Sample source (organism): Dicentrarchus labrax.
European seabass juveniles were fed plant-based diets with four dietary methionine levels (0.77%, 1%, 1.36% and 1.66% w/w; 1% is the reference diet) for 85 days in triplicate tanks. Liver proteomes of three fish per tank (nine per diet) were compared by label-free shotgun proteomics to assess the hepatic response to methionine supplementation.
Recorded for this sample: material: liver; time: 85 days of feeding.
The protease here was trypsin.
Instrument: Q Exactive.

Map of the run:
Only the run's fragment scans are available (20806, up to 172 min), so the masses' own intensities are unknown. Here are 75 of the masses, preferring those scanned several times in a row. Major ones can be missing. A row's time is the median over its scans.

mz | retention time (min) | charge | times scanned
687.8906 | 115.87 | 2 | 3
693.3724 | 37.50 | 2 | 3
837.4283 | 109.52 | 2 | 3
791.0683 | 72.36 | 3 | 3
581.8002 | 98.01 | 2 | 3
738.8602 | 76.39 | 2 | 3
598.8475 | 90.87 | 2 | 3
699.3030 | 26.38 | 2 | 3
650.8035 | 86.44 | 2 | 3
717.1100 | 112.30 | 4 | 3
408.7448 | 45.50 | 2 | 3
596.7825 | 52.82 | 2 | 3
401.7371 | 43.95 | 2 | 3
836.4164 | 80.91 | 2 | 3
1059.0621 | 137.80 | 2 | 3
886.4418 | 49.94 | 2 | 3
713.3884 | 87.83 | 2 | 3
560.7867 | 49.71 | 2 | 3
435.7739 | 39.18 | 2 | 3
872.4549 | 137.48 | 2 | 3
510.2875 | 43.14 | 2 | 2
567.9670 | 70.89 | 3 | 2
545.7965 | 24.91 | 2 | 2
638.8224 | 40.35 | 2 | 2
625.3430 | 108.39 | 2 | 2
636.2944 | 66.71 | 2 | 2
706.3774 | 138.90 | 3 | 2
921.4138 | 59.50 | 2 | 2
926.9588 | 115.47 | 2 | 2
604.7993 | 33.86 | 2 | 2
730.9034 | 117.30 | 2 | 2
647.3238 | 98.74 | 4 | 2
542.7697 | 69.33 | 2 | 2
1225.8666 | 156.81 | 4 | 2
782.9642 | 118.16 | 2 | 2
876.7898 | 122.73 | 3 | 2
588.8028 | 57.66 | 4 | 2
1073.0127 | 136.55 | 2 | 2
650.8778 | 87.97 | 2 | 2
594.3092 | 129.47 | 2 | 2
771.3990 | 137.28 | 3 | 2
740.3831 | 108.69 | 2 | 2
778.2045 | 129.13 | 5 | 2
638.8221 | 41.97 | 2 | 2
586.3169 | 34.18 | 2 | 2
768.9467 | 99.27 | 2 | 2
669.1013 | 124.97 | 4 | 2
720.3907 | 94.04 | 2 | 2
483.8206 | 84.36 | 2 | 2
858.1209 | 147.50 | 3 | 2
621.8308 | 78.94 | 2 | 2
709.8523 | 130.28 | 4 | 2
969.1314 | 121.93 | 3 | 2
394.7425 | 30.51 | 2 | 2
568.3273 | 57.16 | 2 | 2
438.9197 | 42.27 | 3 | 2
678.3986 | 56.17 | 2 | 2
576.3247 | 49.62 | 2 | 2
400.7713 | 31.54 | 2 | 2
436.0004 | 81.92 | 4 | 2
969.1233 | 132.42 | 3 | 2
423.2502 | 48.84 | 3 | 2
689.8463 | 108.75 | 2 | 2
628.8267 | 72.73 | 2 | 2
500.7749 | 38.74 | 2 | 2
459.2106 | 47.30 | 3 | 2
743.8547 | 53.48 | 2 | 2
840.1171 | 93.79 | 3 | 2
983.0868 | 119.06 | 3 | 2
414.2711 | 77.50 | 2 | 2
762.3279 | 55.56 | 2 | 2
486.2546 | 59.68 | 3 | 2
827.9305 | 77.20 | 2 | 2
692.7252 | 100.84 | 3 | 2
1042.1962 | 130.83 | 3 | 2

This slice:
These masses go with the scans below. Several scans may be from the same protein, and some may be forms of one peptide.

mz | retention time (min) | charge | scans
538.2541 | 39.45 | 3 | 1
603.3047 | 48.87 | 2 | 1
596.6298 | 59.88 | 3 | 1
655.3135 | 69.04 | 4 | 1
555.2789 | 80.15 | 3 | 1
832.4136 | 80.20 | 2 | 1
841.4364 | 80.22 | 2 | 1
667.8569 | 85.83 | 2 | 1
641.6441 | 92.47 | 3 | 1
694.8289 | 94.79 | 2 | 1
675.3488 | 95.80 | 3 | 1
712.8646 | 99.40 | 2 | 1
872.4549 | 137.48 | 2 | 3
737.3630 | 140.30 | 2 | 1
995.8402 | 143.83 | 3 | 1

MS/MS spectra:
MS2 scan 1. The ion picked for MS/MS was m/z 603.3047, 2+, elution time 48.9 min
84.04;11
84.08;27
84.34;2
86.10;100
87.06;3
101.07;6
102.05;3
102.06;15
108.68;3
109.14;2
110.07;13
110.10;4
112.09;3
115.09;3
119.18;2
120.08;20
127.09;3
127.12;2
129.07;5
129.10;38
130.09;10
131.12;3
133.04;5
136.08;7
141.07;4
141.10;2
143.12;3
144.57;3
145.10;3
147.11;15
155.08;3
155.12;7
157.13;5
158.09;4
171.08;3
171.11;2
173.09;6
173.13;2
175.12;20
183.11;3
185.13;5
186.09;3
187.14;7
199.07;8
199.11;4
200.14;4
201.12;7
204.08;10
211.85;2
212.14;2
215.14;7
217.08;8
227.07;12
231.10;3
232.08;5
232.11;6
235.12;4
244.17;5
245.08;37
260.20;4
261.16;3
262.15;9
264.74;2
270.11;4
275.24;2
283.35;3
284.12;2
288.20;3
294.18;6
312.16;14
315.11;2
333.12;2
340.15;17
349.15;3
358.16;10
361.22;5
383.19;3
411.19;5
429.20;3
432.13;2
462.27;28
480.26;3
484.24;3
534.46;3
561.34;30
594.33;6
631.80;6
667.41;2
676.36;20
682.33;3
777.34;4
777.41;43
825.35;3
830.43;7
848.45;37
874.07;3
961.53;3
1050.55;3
Match: EDIATDVTVSR, 0.99
Protein: Vitellogenin domain-containing protein (pum2, A0A8C4GTF6)
Assignments: 84.04 = immonium E-H2O; 86.10 = immonium L/I; 102.06 = a1; 112.09 = immonium R-NH3; 145.10 = AT-CO internal; 155.08 = AT-H2O internal; 157.13 = IA-CO internal; 158.09 = y1-NH3; 173.09 = AT internal; 173.13 = VT-CO internal; 175.12 = y1; 183.11 = VT-H2O internal; 185.13 = IA internal; 201.12 = VT internal; 217.08 = a2; 227.07 = b2-H2O; 245.08 = b2; 262.15 = y2; 340.15 = b3-H2O; 358.16 = b3; 361.22 = y3; 411.19 = b4-H2O; 429.20 = b4; 462.27 = y4; 561.34 = y5; 676.36 = y6; 777.41 = y7; 830.43 = y8-H2O; 848.45 = y8; 961.53 = y9

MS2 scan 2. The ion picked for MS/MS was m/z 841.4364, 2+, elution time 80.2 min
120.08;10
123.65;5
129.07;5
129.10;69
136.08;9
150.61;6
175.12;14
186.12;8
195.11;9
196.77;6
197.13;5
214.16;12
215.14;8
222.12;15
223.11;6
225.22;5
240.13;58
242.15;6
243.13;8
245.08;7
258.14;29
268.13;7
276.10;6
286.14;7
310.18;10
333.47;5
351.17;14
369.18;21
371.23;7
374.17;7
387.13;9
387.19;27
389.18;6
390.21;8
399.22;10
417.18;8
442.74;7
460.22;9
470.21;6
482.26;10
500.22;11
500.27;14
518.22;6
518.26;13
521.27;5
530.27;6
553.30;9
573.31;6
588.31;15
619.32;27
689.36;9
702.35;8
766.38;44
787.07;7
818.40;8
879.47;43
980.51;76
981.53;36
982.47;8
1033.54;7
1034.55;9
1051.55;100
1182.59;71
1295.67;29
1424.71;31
Match: EKELMATLFTSGQAR, 0.99
Protein: Peroxisomal bifunctional enzyme (ehhadh, A0A8C4NT06)
Assignments: 120.08 = immonium F; 175.12 = y1; 197.13 = TL-H2O internal; 215.14 = TL internal; 240.13 = b2-H2O; 243.13 = EL internal; 258.14 = b2; 369.18 = b3-H2O; 371.23 = KEL internal; 374.17 = ELM internal; 387.19 = b3; 482.26 = b4-H2O; 500.27 = b4; 518.26 = y5; 619.32 = y6; 702.35 = b6; 766.38 = y7; 879.47 = y8; 980.51 = y9; 1033.54 = y10-H2O; 1034.55 = y10-H2O isotope; 1051.55 = y10; 1182.59 = y11; 1295.67 = y12; 1424.71 = y13

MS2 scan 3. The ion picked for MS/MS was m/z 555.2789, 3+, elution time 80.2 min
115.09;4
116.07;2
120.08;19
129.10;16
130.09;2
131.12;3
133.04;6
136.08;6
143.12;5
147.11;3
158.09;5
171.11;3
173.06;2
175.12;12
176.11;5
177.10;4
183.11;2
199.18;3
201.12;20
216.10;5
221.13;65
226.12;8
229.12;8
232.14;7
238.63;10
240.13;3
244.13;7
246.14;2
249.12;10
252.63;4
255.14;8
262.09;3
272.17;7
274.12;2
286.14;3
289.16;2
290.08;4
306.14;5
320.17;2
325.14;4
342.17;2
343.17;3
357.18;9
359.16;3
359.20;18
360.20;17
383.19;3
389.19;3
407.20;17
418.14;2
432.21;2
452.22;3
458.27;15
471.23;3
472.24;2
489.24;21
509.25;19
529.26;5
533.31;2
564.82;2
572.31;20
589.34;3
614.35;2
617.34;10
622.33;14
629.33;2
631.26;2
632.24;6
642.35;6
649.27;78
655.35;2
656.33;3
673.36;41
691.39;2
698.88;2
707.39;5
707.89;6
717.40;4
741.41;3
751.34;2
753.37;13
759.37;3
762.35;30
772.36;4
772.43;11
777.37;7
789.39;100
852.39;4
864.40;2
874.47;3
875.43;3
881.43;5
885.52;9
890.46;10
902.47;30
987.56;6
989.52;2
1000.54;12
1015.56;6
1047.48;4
Match: RYSPLGDLLC[+57.0215]EQGR, 0.99
Protein: Peroxisomal bifunctional enzyme (ehhadh, A0A8C4NT06)
Assignments: 133.04 = immonium C(cam); 136.08 = immonium Y; 143.12 = LG-CO internal; 158.09 = y1-NH3; 171.11 = LG internal; 173.06 = GD internal; 175.12 = y1; 201.12 = DL-CO internal; 229.12 = DL internal; 232.14 = y2; 252.63 = b4 2+; 262.09 = C[+57.0215]E-CO internal; 274.12 = LC[+57.0215] internal; 286.14 = LGD internal; 290.08 = C[+57.0215]E internal; 320.17 = b2; 325.14 = y5 2+; 343.17 = y3-NH3; 360.20 = y3; 383.19 = PLGD internal; 389.19 = b3-H2O; 407.20 = b3; 418.14 = C[+57.0215]EQ internal; 471.23 = y4-H2O; 489.24 = y4; 589.34 = a5; 617.34 = b5; 631.26 = y5-H2O; 632.24 = y5-NH3; 649.27 = y5; 762.35 = y6; 772.36 = b7-NH3; 789.39 = b7; 874.47 = a8; 875.43 = y7; 902.47 = b8; 987.56 = a9; 1015.56 = b9; 1047.48 = y9
Probable second peptide in the scan: TFGLDKDLVTNVSPR, 3+, precursor 554.63. Ions: 249.12 = b2; 272.17 = y2; 306.14 = b3; 359.20 = y3; 458.27 = y4; 572.31 = y5; 673.36 = y6; 772.43 = y7; 777.37 = b7; 885.52 = y8; 890.46 = b8; 989.52 = b9; 1000.54 = y9

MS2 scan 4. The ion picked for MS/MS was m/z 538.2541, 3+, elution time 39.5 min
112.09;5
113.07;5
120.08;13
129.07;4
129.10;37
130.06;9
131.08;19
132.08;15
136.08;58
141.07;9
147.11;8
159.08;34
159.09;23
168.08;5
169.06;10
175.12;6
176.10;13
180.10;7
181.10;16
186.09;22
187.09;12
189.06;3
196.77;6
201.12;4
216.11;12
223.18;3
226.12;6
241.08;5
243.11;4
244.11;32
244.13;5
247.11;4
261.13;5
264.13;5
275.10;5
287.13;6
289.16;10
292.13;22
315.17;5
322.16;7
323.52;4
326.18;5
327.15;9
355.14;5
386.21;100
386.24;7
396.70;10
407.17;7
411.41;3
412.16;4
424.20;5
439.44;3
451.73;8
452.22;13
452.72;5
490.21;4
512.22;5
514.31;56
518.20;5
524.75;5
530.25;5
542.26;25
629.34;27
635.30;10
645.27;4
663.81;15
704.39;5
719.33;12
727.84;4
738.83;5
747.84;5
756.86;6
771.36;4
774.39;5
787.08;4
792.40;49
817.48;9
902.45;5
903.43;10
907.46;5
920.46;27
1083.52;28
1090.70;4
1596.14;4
Match: TGQGWYQYDKPGGR, 0.99
Protein: Peroxisomal bifunctional enzyme (ehhadh, A0A8C4NT06)
Assignments: 112.09 = immonium R-NH3; 131.08 = a2; 136.08 = immonium Y; 141.07 = b2-H2O; 159.08 = b2; 159.09 = immonium W; 175.12 = y1; 186.09 = GQ internal; 216.11 = GW-CO internal; 243.11 = GQG internal; 244.11 = GW internal; 244.13 = DK internal; 264.13 = YQ-CO internal; 287.13 = b3; 289.16 = y3; 292.13 = YQ internal; 315.17 = y6 2+; 386.21 = y4; 396.70 = y7 2+; 407.17 = GWY internal; 451.73 = y8-H2O 2+; 512.22 = b5-H2O; 514.31 = y5; 542.26 = y9 2+; 629.34 = y6; 635.30 = y10 2+; 663.81 = y11 2+; 719.33 = y12-NH3 2+; 727.84 = y12 2+; 747.84 = y13-NH3 2+; 774.39 = y7-H2O; 792.40 = y7; 902.45 = y8-H2O; 903.43 = y8-NH3; 920.46 = y8; 1083.52 = y9

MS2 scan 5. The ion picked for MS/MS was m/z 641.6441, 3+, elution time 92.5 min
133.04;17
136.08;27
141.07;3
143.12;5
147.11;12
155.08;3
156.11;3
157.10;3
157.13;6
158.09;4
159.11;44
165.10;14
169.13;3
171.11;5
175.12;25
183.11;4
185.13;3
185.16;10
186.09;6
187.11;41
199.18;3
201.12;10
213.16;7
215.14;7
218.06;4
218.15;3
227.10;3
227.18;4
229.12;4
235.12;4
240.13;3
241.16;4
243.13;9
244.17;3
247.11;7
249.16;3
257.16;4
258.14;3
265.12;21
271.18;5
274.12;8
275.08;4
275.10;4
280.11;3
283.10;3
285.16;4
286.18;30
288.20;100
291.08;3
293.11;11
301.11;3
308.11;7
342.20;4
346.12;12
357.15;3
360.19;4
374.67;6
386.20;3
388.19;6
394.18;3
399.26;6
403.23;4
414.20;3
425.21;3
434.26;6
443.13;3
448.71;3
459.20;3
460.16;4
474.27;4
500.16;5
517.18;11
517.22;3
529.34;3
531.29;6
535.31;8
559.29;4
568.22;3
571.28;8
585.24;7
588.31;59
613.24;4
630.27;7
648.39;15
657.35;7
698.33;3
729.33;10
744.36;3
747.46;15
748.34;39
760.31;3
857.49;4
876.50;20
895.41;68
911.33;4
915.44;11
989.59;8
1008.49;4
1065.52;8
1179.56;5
Match: SVVIC[+57.0215]GQNGIFC[+57.0215]GGADIR, 0.99
Protein: Peroxisomal bifunctional enzyme (ehhadh, A0A8C4NT06)
Assignments: 133.04 = immonium C(cam); 143.12 = GI-CO internal; 158.09 = y1-NH3; 159.11 = a2; 171.11 = GI internal; 175.12 = y1; 185.16 = VI-CO internal; 186.09 = GQ internal; 187.11 = b2; 201.12 = DI-CO internal; 213.16 = VI internal; 218.06 = C[+57.0215]G internal; 229.12 = DI internal; 271.18 = y2-NH3; 274.12 = IC[+57.0215] internal; 275.08 = C[+57.0215]GG internal; 280.11 = FC[+57.0215]-CO internal; 285.16 = NGI internal; 286.18 = b3; 288.20 = y2; 301.11 = GGAD internal; 308.11 = FC[+57.0215] internal; 346.12 = C[+57.0215]GQ internal; 357.15 = GQNG internal; 374.67 = y7 2+; 386.20 = y3-NH3; 399.26 = b4; 403.23 = y3; 459.20 = IC[+57.0215]GQ internal; 460.16 = C[+57.0215]GQN internal; 474.27 = y4; 531.29 = y5; 559.29 = b5; 571.28 = y6-NH3; 588.31 = y6; 748.34 = y7; 895.41 = y8; 915.44 = b9; 1008.49 = y9; 1065.52 = y10; 1179.56 = y11

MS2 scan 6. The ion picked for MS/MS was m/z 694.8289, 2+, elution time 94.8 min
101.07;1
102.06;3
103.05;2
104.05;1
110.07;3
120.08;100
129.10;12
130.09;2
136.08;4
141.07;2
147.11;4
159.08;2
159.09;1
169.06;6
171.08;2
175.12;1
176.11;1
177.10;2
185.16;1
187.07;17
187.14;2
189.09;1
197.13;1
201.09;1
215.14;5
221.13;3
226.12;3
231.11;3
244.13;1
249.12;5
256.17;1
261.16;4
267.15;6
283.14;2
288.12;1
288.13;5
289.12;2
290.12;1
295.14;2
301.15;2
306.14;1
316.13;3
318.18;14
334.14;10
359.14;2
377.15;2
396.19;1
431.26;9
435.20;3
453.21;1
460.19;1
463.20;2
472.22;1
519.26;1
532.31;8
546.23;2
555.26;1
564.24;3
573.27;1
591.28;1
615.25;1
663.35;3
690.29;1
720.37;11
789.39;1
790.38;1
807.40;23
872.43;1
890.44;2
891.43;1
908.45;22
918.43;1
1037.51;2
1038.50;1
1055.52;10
Match: EGFFTSGMTLGNK, 0.99
Protein: Profilin (LOC127349888, A0A8C4E2W3)
Assignments: 102.06 = a1; 104.05 = immonium M; 120.08 = immonium F; 129.10 = y1-H2O; 130.09 = y1-NH3; 147.11 = y1; 159.08 = a2; 169.06 = b2-H2O; 171.08 = TS-H2O internal; 187.07 = b2; 187.14 = TL-CO internal; 189.09 = TS internal; 197.13 = TL-H2O internal; 215.14 = TL internal; 221.13 = FT-CO internal; 231.11 = FT-H2O internal; 244.13 = y2-NH3; 249.12 = FT internal; 261.16 = y2; 267.15 = FF-CO internal; 290.12 = GMT internal; 295.14 = FF internal; 301.15 = y3-NH3; 306.14 = a3; 316.13 = b3-H2O; 318.18 = y3; 334.14 = b3; 377.15 = TSGM internal; 396.19 = FFT internal; 431.26 = y4; 453.21 = GFFT internal; 463.20 = b4-H2O; 519.26 = y10-H2O 2+; 532.31 = y5; 564.24 = b5-H2O; 663.35 = y6; 720.37 = y7; 789.39 = y8-H2O; 790.38 = y8-NH3; 807.40 = y8; 890.44 = y9-H2O; 891.43 = y9-NH3; 908.45 = y9; 1037.51 = y10-H2O; 1038.50 = y10-NH3; 1055.52 = y10

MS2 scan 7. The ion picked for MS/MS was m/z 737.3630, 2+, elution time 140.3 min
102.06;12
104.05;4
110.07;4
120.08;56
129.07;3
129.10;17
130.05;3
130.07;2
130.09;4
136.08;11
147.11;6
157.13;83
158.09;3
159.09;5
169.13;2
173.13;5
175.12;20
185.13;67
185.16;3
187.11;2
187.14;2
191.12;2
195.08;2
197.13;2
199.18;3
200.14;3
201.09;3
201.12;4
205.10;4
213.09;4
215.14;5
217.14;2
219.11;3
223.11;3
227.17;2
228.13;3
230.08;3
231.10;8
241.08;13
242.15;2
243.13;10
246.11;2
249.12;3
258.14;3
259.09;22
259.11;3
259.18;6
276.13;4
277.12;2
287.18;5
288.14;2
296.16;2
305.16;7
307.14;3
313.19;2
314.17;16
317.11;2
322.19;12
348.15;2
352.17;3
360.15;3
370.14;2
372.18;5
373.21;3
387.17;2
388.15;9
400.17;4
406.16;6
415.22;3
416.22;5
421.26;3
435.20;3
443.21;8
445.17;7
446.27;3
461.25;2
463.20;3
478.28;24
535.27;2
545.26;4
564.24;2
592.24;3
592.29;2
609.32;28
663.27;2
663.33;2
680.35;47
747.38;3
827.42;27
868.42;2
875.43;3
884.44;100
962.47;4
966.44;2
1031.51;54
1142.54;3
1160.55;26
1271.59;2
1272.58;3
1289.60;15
Match: ALEEFGFAMGVFR, 0.99
Protein: Peroxisomal bifunctional enzyme (ehhadh, A0A8C4NT06)
Assignments: 102.06 = immonium E; 104.05 = immonium M; 120.08 = immonium F; 157.13 = a2; 158.09 = y1-NH3; 175.12 = y1; 185.13 = b2; 191.12 = FA-CO internal; 205.10 = FG internal; 215.14 = LE-CO internal; 219.11 = FA internal; 231.10 = EE-CO internal; 241.08 = EE-H2O internal; 243.13 = LE internal; 249.12 = EF-CO internal; 259.09 = EE internal; 259.11 = EF-H2O internal; 276.13 = GFA internal; 277.12 = EF internal; 288.14 = MGV internal; 296.16 = b3-H2O; 305.16 = y2-NH3; 314.17 = b3; 322.19 = y2; 352.17 = FGF internal; 372.18 = LEE internal; 388.15 = EEF-H2O internal; 406.16 = EEF internal; 415.22 = a4; 421.26 = y3; 435.20 = MGVF internal; 443.21 = b4; 461.25 = y4-NH3; 478.28 = y4; 592.29 = y5-NH3; 609.32 = y5; 663.33 = y6-NH3; 680.35 = y6; 827.42 = y7; 884.44 = y8; 1031.51 = y9; 1142.54 = y10-H2O; 1160.55 = y10; 1271.59 = y11-H2O; 1289.60 = y11

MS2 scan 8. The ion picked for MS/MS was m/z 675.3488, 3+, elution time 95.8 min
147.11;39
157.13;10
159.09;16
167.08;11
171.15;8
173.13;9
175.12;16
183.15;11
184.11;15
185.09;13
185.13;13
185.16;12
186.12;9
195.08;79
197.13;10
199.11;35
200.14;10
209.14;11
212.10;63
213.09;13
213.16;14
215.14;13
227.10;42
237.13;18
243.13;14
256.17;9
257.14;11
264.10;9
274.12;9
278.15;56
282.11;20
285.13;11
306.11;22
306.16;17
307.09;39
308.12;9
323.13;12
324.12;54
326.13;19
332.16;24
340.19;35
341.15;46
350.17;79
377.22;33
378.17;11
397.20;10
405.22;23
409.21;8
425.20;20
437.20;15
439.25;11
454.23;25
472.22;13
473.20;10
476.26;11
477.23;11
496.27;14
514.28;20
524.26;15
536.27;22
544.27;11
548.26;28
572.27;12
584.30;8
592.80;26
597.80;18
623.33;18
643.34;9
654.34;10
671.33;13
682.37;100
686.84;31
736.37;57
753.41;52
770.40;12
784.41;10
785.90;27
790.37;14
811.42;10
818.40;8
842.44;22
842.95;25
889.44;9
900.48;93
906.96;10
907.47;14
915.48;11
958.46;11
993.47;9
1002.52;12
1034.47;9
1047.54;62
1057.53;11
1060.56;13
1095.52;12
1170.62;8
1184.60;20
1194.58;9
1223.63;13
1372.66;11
Match: NPELVVGMHFFAPAHVMK, 0.99
Protein: Peroxisomal bifunctional enzyme (ehhadh, A0A8C4NT06)
Assignments: 147.11 = y1; 184.11 = a2; 185.16 = LV-CO internal; 195.08 = b2-NH3; 199.11 = PE-CO internal; 209.14 = HV-CO internal; 212.10 = b2; 213.16 = LV internal; 215.14 = EL-CO internal; 227.10 = PE internal; 237.13 = HV internal; 243.13 = EL internal; 256.17 = VVG internal; 257.14 = HF-CO internal; 278.15 = y2; 285.13 = HF internal; 306.16 = PAH internal; 323.13 = b3-H2O; 324.12 = b3-NH3; 326.13 = GMH internal; 340.19 = PEL internal; 341.15 = b3; 377.22 = y3; 405.22 = PAHV internal; 425.20 = VGMH internal; 437.20 = b4-NH3; 439.25 = PELV internal; 454.23 = b4; 473.20 = GMHF internal; 496.27 = y4-H2O; 514.28 = y4; 536.27 = b5-NH3; 592.80 = y10 2+; 682.37 = y6; 686.84 = y12 2+; 736.37 = y13 2+; 753.41 = y7; 785.90 = y14 2+; 842.44 = y15 2+; 842.95 = y15 2+ isotope; 900.48 = y8; 906.96 = y16 2+; 907.47 = y16 2+ isotope; 1047.54 = y9; 1184.60 = y10; 1372.66 = y12

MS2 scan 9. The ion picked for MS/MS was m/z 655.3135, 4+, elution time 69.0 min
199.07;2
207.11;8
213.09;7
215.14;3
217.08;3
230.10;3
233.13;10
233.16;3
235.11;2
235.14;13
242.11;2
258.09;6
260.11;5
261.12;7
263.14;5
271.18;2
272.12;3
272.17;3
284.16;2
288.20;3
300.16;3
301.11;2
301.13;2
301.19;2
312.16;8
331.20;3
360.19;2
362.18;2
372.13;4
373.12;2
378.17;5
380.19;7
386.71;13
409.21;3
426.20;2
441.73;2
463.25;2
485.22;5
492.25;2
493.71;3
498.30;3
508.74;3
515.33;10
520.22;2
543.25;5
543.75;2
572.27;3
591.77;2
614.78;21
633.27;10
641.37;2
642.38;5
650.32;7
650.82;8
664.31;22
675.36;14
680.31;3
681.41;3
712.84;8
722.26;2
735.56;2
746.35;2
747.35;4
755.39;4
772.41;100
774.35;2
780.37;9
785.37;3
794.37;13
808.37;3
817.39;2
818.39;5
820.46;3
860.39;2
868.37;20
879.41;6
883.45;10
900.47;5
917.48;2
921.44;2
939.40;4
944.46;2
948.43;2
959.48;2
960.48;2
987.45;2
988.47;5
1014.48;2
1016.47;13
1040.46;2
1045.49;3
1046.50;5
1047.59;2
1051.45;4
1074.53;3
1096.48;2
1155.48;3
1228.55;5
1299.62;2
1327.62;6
Match: LEHYHQAHPDVPYMQPC[+57.0215]NLLR, 0.99
Protein: Peroxisomal bifunctional enzyme (ehhadh, A0A8C4NT06)
Assignments: 213.09 = PD internal; 215.14 = a2; 230.10 = PC[+57.0215]-CO internal; 233.13 = PY-CO internal; 258.09 = PC[+57.0215] internal; 260.11 = MQ internal; 261.12 = PY internal; 271.18 = y2-NH3; 288.20 = y2; 301.13 = HY internal; 312.16 = PDV internal; 360.19 = VPY internal; 362.18 = b3-H2O; 372.13 = PC[+57.0215]N internal; 380.19 = b3; 386.71 = y6 2+; 409.21 = PDVP internal; 485.22 = PC[+57.0215]NL internal; 498.30 = y4-NH3; 508.74 = b8 2+; 515.33 = y4; 520.22 = PYMQ internal; 543.25 = b4; 572.27 = PDVPY internal; 614.78 = b10 2+; 650.82 = parent-H2O 4+; 664.31 = b11 2+; 675.36 = y5; 680.31 = b5; 712.84 = b12 2+; 755.39 = y6-NH3; 772.41 = y6; 780.37 = a6; 785.37 = b13-H2O 2+; 794.37 = b13 2+; 808.37 = b6; 879.41 = b7; 883.45 = y7-NH3; 900.47 = y7; 988.47 = a8; 1014.48 = y8-NH3; 1016.47 = b8; 1228.55 = b10; 1299.62 = a11; 1327.62 = b11
Probable second peptide in the scan: GVDTAPC[+57.0215]DWYK, 2+, precursor 656.29. Ions: 272.12 = b3; 868.37 = y6; 939.40 = y7; 1155.48 = y9

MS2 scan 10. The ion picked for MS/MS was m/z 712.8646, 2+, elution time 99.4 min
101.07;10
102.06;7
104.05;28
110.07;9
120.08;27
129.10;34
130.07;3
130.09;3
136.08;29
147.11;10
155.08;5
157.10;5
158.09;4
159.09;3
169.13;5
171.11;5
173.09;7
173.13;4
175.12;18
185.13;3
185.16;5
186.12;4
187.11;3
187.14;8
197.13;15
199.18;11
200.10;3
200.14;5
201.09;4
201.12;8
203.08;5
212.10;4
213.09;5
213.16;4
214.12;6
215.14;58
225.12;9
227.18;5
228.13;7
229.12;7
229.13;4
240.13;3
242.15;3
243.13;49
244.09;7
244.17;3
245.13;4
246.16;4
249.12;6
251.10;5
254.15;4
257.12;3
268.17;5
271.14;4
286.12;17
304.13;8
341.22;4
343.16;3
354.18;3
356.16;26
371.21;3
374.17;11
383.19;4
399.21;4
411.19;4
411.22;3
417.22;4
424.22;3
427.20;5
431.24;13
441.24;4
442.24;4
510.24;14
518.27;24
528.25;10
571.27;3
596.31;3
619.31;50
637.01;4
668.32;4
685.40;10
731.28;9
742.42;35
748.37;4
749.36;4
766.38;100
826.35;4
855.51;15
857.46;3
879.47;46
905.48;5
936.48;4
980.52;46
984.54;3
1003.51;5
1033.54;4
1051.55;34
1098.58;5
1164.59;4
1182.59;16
Compared with scan 2, the neutral mass is about 257.14 Da lighter. Shared peaks include scan 2's y1, y5, y6, y7, y8, y9, y10 and y11. Shifted by that mass: that scan's b4 to 243.13 (b2 here).
Match: ELMATLFTSGQAR, 0.99
Protein: Peroxisomal bifunctional enzyme (ehhadh, A0A8C4NT06)
Assignments: 101.07 = immonium Q; 102.06 = a1; 104.05 = immonium M; 120.08 = immonium F; 155.08 = AT-H2O internal; 158.09 = y1-NH3; 173.09 = AT internal; 175.12 = y1; 200.10 = QA internal; 203.08 = MA internal; 215.14 = a2; 225.12 = b2-H2O; 229.13 = y2-NH3; 243.13 = b2; 245.13 = LM internal; 246.16 = y2; 249.12 = FT internal; 257.12 = GQA internal; 286.12 = MAT-H2O internal; 304.13 = MAT internal; 356.16 = b3-H2O; 374.17 = b3; 417.22 = LMAT internal; 427.20 = b4-H2O; 431.24 = y4; 518.27 = y5; 528.25 = b5-H2O; 619.31 = y6; 748.37 = y7-H2O; 749.36 = y7-NH3; 766.38 = y7; 879.47 = y8; 980.52 = y9; 1033.54 = y10-H2O; 1051.55 = y10; 1164.59 = y11-H2O; 1182.59 = y11

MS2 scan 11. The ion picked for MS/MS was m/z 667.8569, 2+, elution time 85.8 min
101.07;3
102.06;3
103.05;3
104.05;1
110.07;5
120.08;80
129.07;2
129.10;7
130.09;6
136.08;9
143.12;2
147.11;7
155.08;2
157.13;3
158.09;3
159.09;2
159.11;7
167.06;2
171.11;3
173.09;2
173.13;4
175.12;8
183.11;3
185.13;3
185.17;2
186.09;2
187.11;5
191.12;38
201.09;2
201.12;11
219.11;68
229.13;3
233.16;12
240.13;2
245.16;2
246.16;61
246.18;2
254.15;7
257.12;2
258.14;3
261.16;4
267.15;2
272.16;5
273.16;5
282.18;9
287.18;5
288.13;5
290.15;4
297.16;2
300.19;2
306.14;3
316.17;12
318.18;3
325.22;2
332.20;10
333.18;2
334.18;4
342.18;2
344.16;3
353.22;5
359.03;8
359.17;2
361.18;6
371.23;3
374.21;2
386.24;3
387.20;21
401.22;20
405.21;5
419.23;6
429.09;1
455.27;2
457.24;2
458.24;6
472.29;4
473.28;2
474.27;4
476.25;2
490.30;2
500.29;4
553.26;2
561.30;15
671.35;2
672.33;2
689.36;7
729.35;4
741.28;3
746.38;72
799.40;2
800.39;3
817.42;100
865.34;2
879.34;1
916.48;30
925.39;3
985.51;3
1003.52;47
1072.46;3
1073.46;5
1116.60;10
Match: FALSVAGQSLDAR, 0.99
Protein: Peroxisomal bifunctional enzyme (ehhadh, A0A8C4NT06)
Assignments: 101.07 = immonium Q; 120.08 = immonium F; 129.07 = AG internal; 143.12 = VA-CO internal; 157.13 = AL-CO internal; 158.09 = y1-NH3; 159.11 = SV-CO internal; 171.11 = VA internal; 173.13 = LS-CO internal; 175.12 = y1; 183.11 = LS-H2O internal; 185.13 = AL internal; 186.09 = GQ internal; 187.11 = SV internal; 191.12 = a2; 201.12 = LS internal; 219.11 = b2; 229.13 = y2-NH3; 240.13 = SVA-H2O internal; 246.16 = y2; 254.15 = ALS-H2O internal; 257.12 = AGQ internal; 258.14 = SVA internal; 272.16 = ALS internal; 282.18 = LSV-H2O internal; 300.19 = LSV internal; 332.20 = b3; 344.16 = y3-NH3; 361.18 = y3; 371.23 = ALSV internal; 401.22 = b4-H2O; 419.23 = b4; 457.24 = y4-NH3; 474.27 = y4; 500.29 = b5-H2O; 561.30 = y5; 671.35 = y6-H2O; 672.33 = y6-NH3; 689.36 = y6; 729.35 = y7-NH3; 746.38 = y7; 799.40 = y8-H2O; 800.39 = y8-NH3; 817.42 = y8; 916.48 = y9; 985.51 = y10-H2O; 1003.52 = y10; 1116.60 = y11

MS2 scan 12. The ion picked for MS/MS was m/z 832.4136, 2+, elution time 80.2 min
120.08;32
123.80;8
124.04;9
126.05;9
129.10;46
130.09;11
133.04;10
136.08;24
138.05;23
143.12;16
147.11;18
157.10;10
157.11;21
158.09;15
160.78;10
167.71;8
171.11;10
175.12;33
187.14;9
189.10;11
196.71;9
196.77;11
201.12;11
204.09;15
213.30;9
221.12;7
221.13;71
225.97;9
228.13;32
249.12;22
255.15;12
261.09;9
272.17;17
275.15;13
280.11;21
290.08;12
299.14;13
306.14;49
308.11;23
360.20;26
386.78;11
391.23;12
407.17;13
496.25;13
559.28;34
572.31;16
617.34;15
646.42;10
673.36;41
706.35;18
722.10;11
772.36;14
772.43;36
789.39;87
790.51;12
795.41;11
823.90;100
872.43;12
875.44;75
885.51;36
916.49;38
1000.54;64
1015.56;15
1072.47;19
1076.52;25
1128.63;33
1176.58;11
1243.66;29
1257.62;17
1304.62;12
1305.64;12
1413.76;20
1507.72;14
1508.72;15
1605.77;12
Same neutral mass as scan 3, at another charge and at about the same time. Recurring here: scan 3's b5, b7, b9, y1, y3 and y7.
Match: RYSPLGDLLC[+57.0215]EQGR, 0.99
Protein: Peroxisomal bifunctional enzyme (ehhadh, A0A8C4NT06)
Assignments: 133.04 = immonium C(cam); 136.08 = immonium Y; 157.11 = y1-H2O; 158.09 = y1-NH3; 175.12 = y1; 360.20 = y3; 617.34 = b5; 772.36 = b7-NH3; 789.39 = b7; 823.90 = parent-NH3 2+; 875.44 = y7; 1015.56 = b9; 1257.62 = y11; 1304.62 = b11; 1507.72 = y13; 1508.72 = y13 isotope

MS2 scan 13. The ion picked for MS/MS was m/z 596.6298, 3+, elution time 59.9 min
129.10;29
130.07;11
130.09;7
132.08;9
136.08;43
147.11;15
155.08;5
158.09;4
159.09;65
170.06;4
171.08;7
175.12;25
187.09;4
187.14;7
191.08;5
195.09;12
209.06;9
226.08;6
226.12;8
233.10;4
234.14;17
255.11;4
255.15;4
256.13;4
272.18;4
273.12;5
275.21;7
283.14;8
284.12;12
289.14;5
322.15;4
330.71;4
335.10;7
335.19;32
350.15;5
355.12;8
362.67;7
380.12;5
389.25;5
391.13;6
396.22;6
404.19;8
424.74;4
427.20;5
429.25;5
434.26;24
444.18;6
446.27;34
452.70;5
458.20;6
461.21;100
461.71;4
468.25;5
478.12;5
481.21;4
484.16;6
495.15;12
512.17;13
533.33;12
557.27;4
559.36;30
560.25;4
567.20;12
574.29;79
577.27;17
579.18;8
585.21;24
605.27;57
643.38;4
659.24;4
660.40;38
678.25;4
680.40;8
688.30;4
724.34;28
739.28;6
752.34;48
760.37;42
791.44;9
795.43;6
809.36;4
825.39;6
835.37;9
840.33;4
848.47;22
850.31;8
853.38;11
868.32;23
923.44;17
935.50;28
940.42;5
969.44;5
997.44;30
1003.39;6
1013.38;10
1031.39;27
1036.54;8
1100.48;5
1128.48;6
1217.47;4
Match: DREGFFTSGMTLGNKK, 0.99
Protein: Profilin (LOC127349888, A0A8C4E2W3)
Assignments: 129.10 = y1-H2O; 130.09 = y1-NH3; 147.11 = y1; 255.11 = b2-NH3; 275.21 = y2; 330.71 = y6 2+; 389.25 = y3; 396.22 = y7 2+; 424.74 = y8 2+; 427.20 = b7 2+; 429.25 = y4-NH3; 446.27 = y4; 458.20 = b4; 461.71 = b8-H2O 2+; 468.25 = y9 2+; 481.21 = EGFF internal; 559.36 = y5; 577.27 = a5; 605.27 = b5; 643.38 = y6-NH3; 660.40 = y6; 724.34 = a6; 752.34 = b6; 791.44 = y7; 825.39 = a7; 835.37 = b7-H2O; 848.47 = y8; 853.38 = b7; 935.50 = y9; 940.42 = b8; 969.44 = a9; 997.44 = b9; 1036.54 = y10; 1100.48 = a10; 1128.48 = b10
Probable second peptide in the scan: GHC[+57.0215]ETPGEYWLGNDR, 3+, precursor 597.59. Ions: 175.12 = y1; 195.09 = b2; 355.12 = b3; 404.19 = y3; 461.21 = y4; 484.16 = b4; 574.29 = y5; 585.21 = b5; 739.28 = b7; 760.37 = y6; 868.32 = b8; 923.44 = y7; 1031.39 = b9; 1217.47 = b10

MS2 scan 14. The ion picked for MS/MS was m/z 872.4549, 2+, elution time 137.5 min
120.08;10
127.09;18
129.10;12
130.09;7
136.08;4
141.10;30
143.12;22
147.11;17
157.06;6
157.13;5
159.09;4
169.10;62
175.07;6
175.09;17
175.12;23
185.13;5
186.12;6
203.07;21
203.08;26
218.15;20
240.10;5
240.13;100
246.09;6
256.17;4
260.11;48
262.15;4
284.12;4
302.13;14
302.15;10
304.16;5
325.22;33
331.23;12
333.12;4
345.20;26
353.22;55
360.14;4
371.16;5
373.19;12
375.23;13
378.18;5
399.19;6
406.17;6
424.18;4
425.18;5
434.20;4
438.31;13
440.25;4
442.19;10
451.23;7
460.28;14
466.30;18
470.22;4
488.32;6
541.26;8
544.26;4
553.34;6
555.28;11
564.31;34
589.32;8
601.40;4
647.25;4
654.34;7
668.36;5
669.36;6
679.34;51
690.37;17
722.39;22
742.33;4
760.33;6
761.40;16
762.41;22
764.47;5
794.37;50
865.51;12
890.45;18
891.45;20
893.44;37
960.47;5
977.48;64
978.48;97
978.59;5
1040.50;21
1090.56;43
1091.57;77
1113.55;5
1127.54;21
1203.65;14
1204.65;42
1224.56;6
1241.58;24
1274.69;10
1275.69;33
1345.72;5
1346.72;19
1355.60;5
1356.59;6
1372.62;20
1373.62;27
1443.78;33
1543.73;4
Match: no peptide assigned

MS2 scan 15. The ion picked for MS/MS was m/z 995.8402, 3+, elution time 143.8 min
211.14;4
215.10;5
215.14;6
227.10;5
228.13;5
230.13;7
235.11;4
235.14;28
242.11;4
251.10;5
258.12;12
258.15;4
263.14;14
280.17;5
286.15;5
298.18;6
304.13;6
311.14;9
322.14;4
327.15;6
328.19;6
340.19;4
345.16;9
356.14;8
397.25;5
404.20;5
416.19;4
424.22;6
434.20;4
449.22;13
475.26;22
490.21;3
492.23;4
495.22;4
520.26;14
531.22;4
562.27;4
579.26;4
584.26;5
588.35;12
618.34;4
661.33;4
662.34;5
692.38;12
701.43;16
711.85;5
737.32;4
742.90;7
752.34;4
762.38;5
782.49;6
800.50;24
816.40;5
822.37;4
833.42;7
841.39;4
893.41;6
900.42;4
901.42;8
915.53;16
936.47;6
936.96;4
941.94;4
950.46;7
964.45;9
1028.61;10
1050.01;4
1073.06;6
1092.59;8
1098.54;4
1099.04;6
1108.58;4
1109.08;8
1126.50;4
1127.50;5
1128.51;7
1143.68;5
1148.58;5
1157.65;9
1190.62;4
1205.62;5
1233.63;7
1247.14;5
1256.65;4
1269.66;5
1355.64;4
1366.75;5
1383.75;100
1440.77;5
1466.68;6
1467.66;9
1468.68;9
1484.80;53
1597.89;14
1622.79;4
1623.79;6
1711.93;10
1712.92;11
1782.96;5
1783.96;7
Match: YVWASYAGGTFANITPEEIDVLIGKDR, 0.99
Protein: Profilin (LOC127349888, A0A8C4E2W3)
Assignments: 215.10 = DV internal; 215.14 = IT internal; 227.10 = PE internal; 228.13 = NI internal; 230.13 = WA-CO internal; 235.11 = YA internal; 235.14 = a2; 251.10 = SY internal; 258.12 = WA internal; 263.14 = b2; 286.15 = VW internal; 304.13 = ASY-H2O internal; 322.14 = ASY internal; 327.15 = WAS-H2O internal; 328.19 = IDV internal; 345.16 = WAS internal; 356.14 = PEE internal; 434.20 = TFAN internal; 449.22 = b3; 475.26 = y4; 520.26 = b4; 584.26 = PEEID internal; 588.35 = y5; 692.38 = y12 2+; 701.43 = y6; 742.90 = y13 2+; 752.34 = b6-H2O; 782.49 = y7-H2O; 800.50 = y7; 841.39 = b7; 915.53 = y8; 1028.61 = y9; 1073.06 = y20 2+; 1108.58 = y21 2+; 1109.08 = y21 2+ isotope; 1157.65 = y10; 1233.63 = y23 2+; 1383.75 = y12; 1484.80 = y13; 1597.89 = y14; 1711.93 = y15; 1712.92 = y15 isotope; 1782.96 = y16; 1783.96 = y16 isotope

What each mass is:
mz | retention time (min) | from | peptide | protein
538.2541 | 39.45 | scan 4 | TGQGWYQYDKPGGR | ehhadh
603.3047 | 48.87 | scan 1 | EDIATDVTVSR | pum2
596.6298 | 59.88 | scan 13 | DREGFFTSGMTLGNKK | Profilin (A0A8C4E2W3)
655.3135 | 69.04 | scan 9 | LEHYHQAHPDVPYMQPC[+57.0215]NLLR | ehhadh
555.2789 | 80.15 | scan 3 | RYSPLGDLLC[+57.0215]EQGR | ehhadh
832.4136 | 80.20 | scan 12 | RYSPLGDLLC[+57.0215]EQGR | ehhadh
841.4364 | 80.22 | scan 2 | EKELMATLFTSGQAR | ehhadh
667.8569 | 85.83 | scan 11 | FALSVAGQSLDAR | ehhadh
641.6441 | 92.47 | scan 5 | SVVIC[+57.0215]GQNGIFC[+57.0215]GGADIR | ehhadh
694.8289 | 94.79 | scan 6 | EGFFTSGMTLGNK | Profilin (A0A8C4E2W3)
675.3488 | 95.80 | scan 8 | NPELVVGMHFFAPAHVMK | ehhadh
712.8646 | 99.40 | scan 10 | ELMATLFTSGQAR | ehhadh
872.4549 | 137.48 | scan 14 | unknown | -
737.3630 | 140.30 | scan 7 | ALEEFGFAMGVFR | ehhadh
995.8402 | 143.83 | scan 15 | YVWASYAGGTFANITPEEIDVLIGKDR | Profilin (A0A8C4E2W3)

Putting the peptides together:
- Scans 2, 3, 4, 5, 7, 8, 9, 10, 11 and 12: 9 peptides of Peroxisomal bifunctional enzyme (ehhadh, A0A8C4NT06). These scans cover residues 47-64, 183-195, 251-265, 420-437, 504-516, 553-566, 571-584 and 675-695 of its 719 residues.
- Scans 6, 13 and 15: 3 peptides of Profilin (LOC127349888, A0A8C4E2W3). These scans cover residues 29-69 of its 139 residues.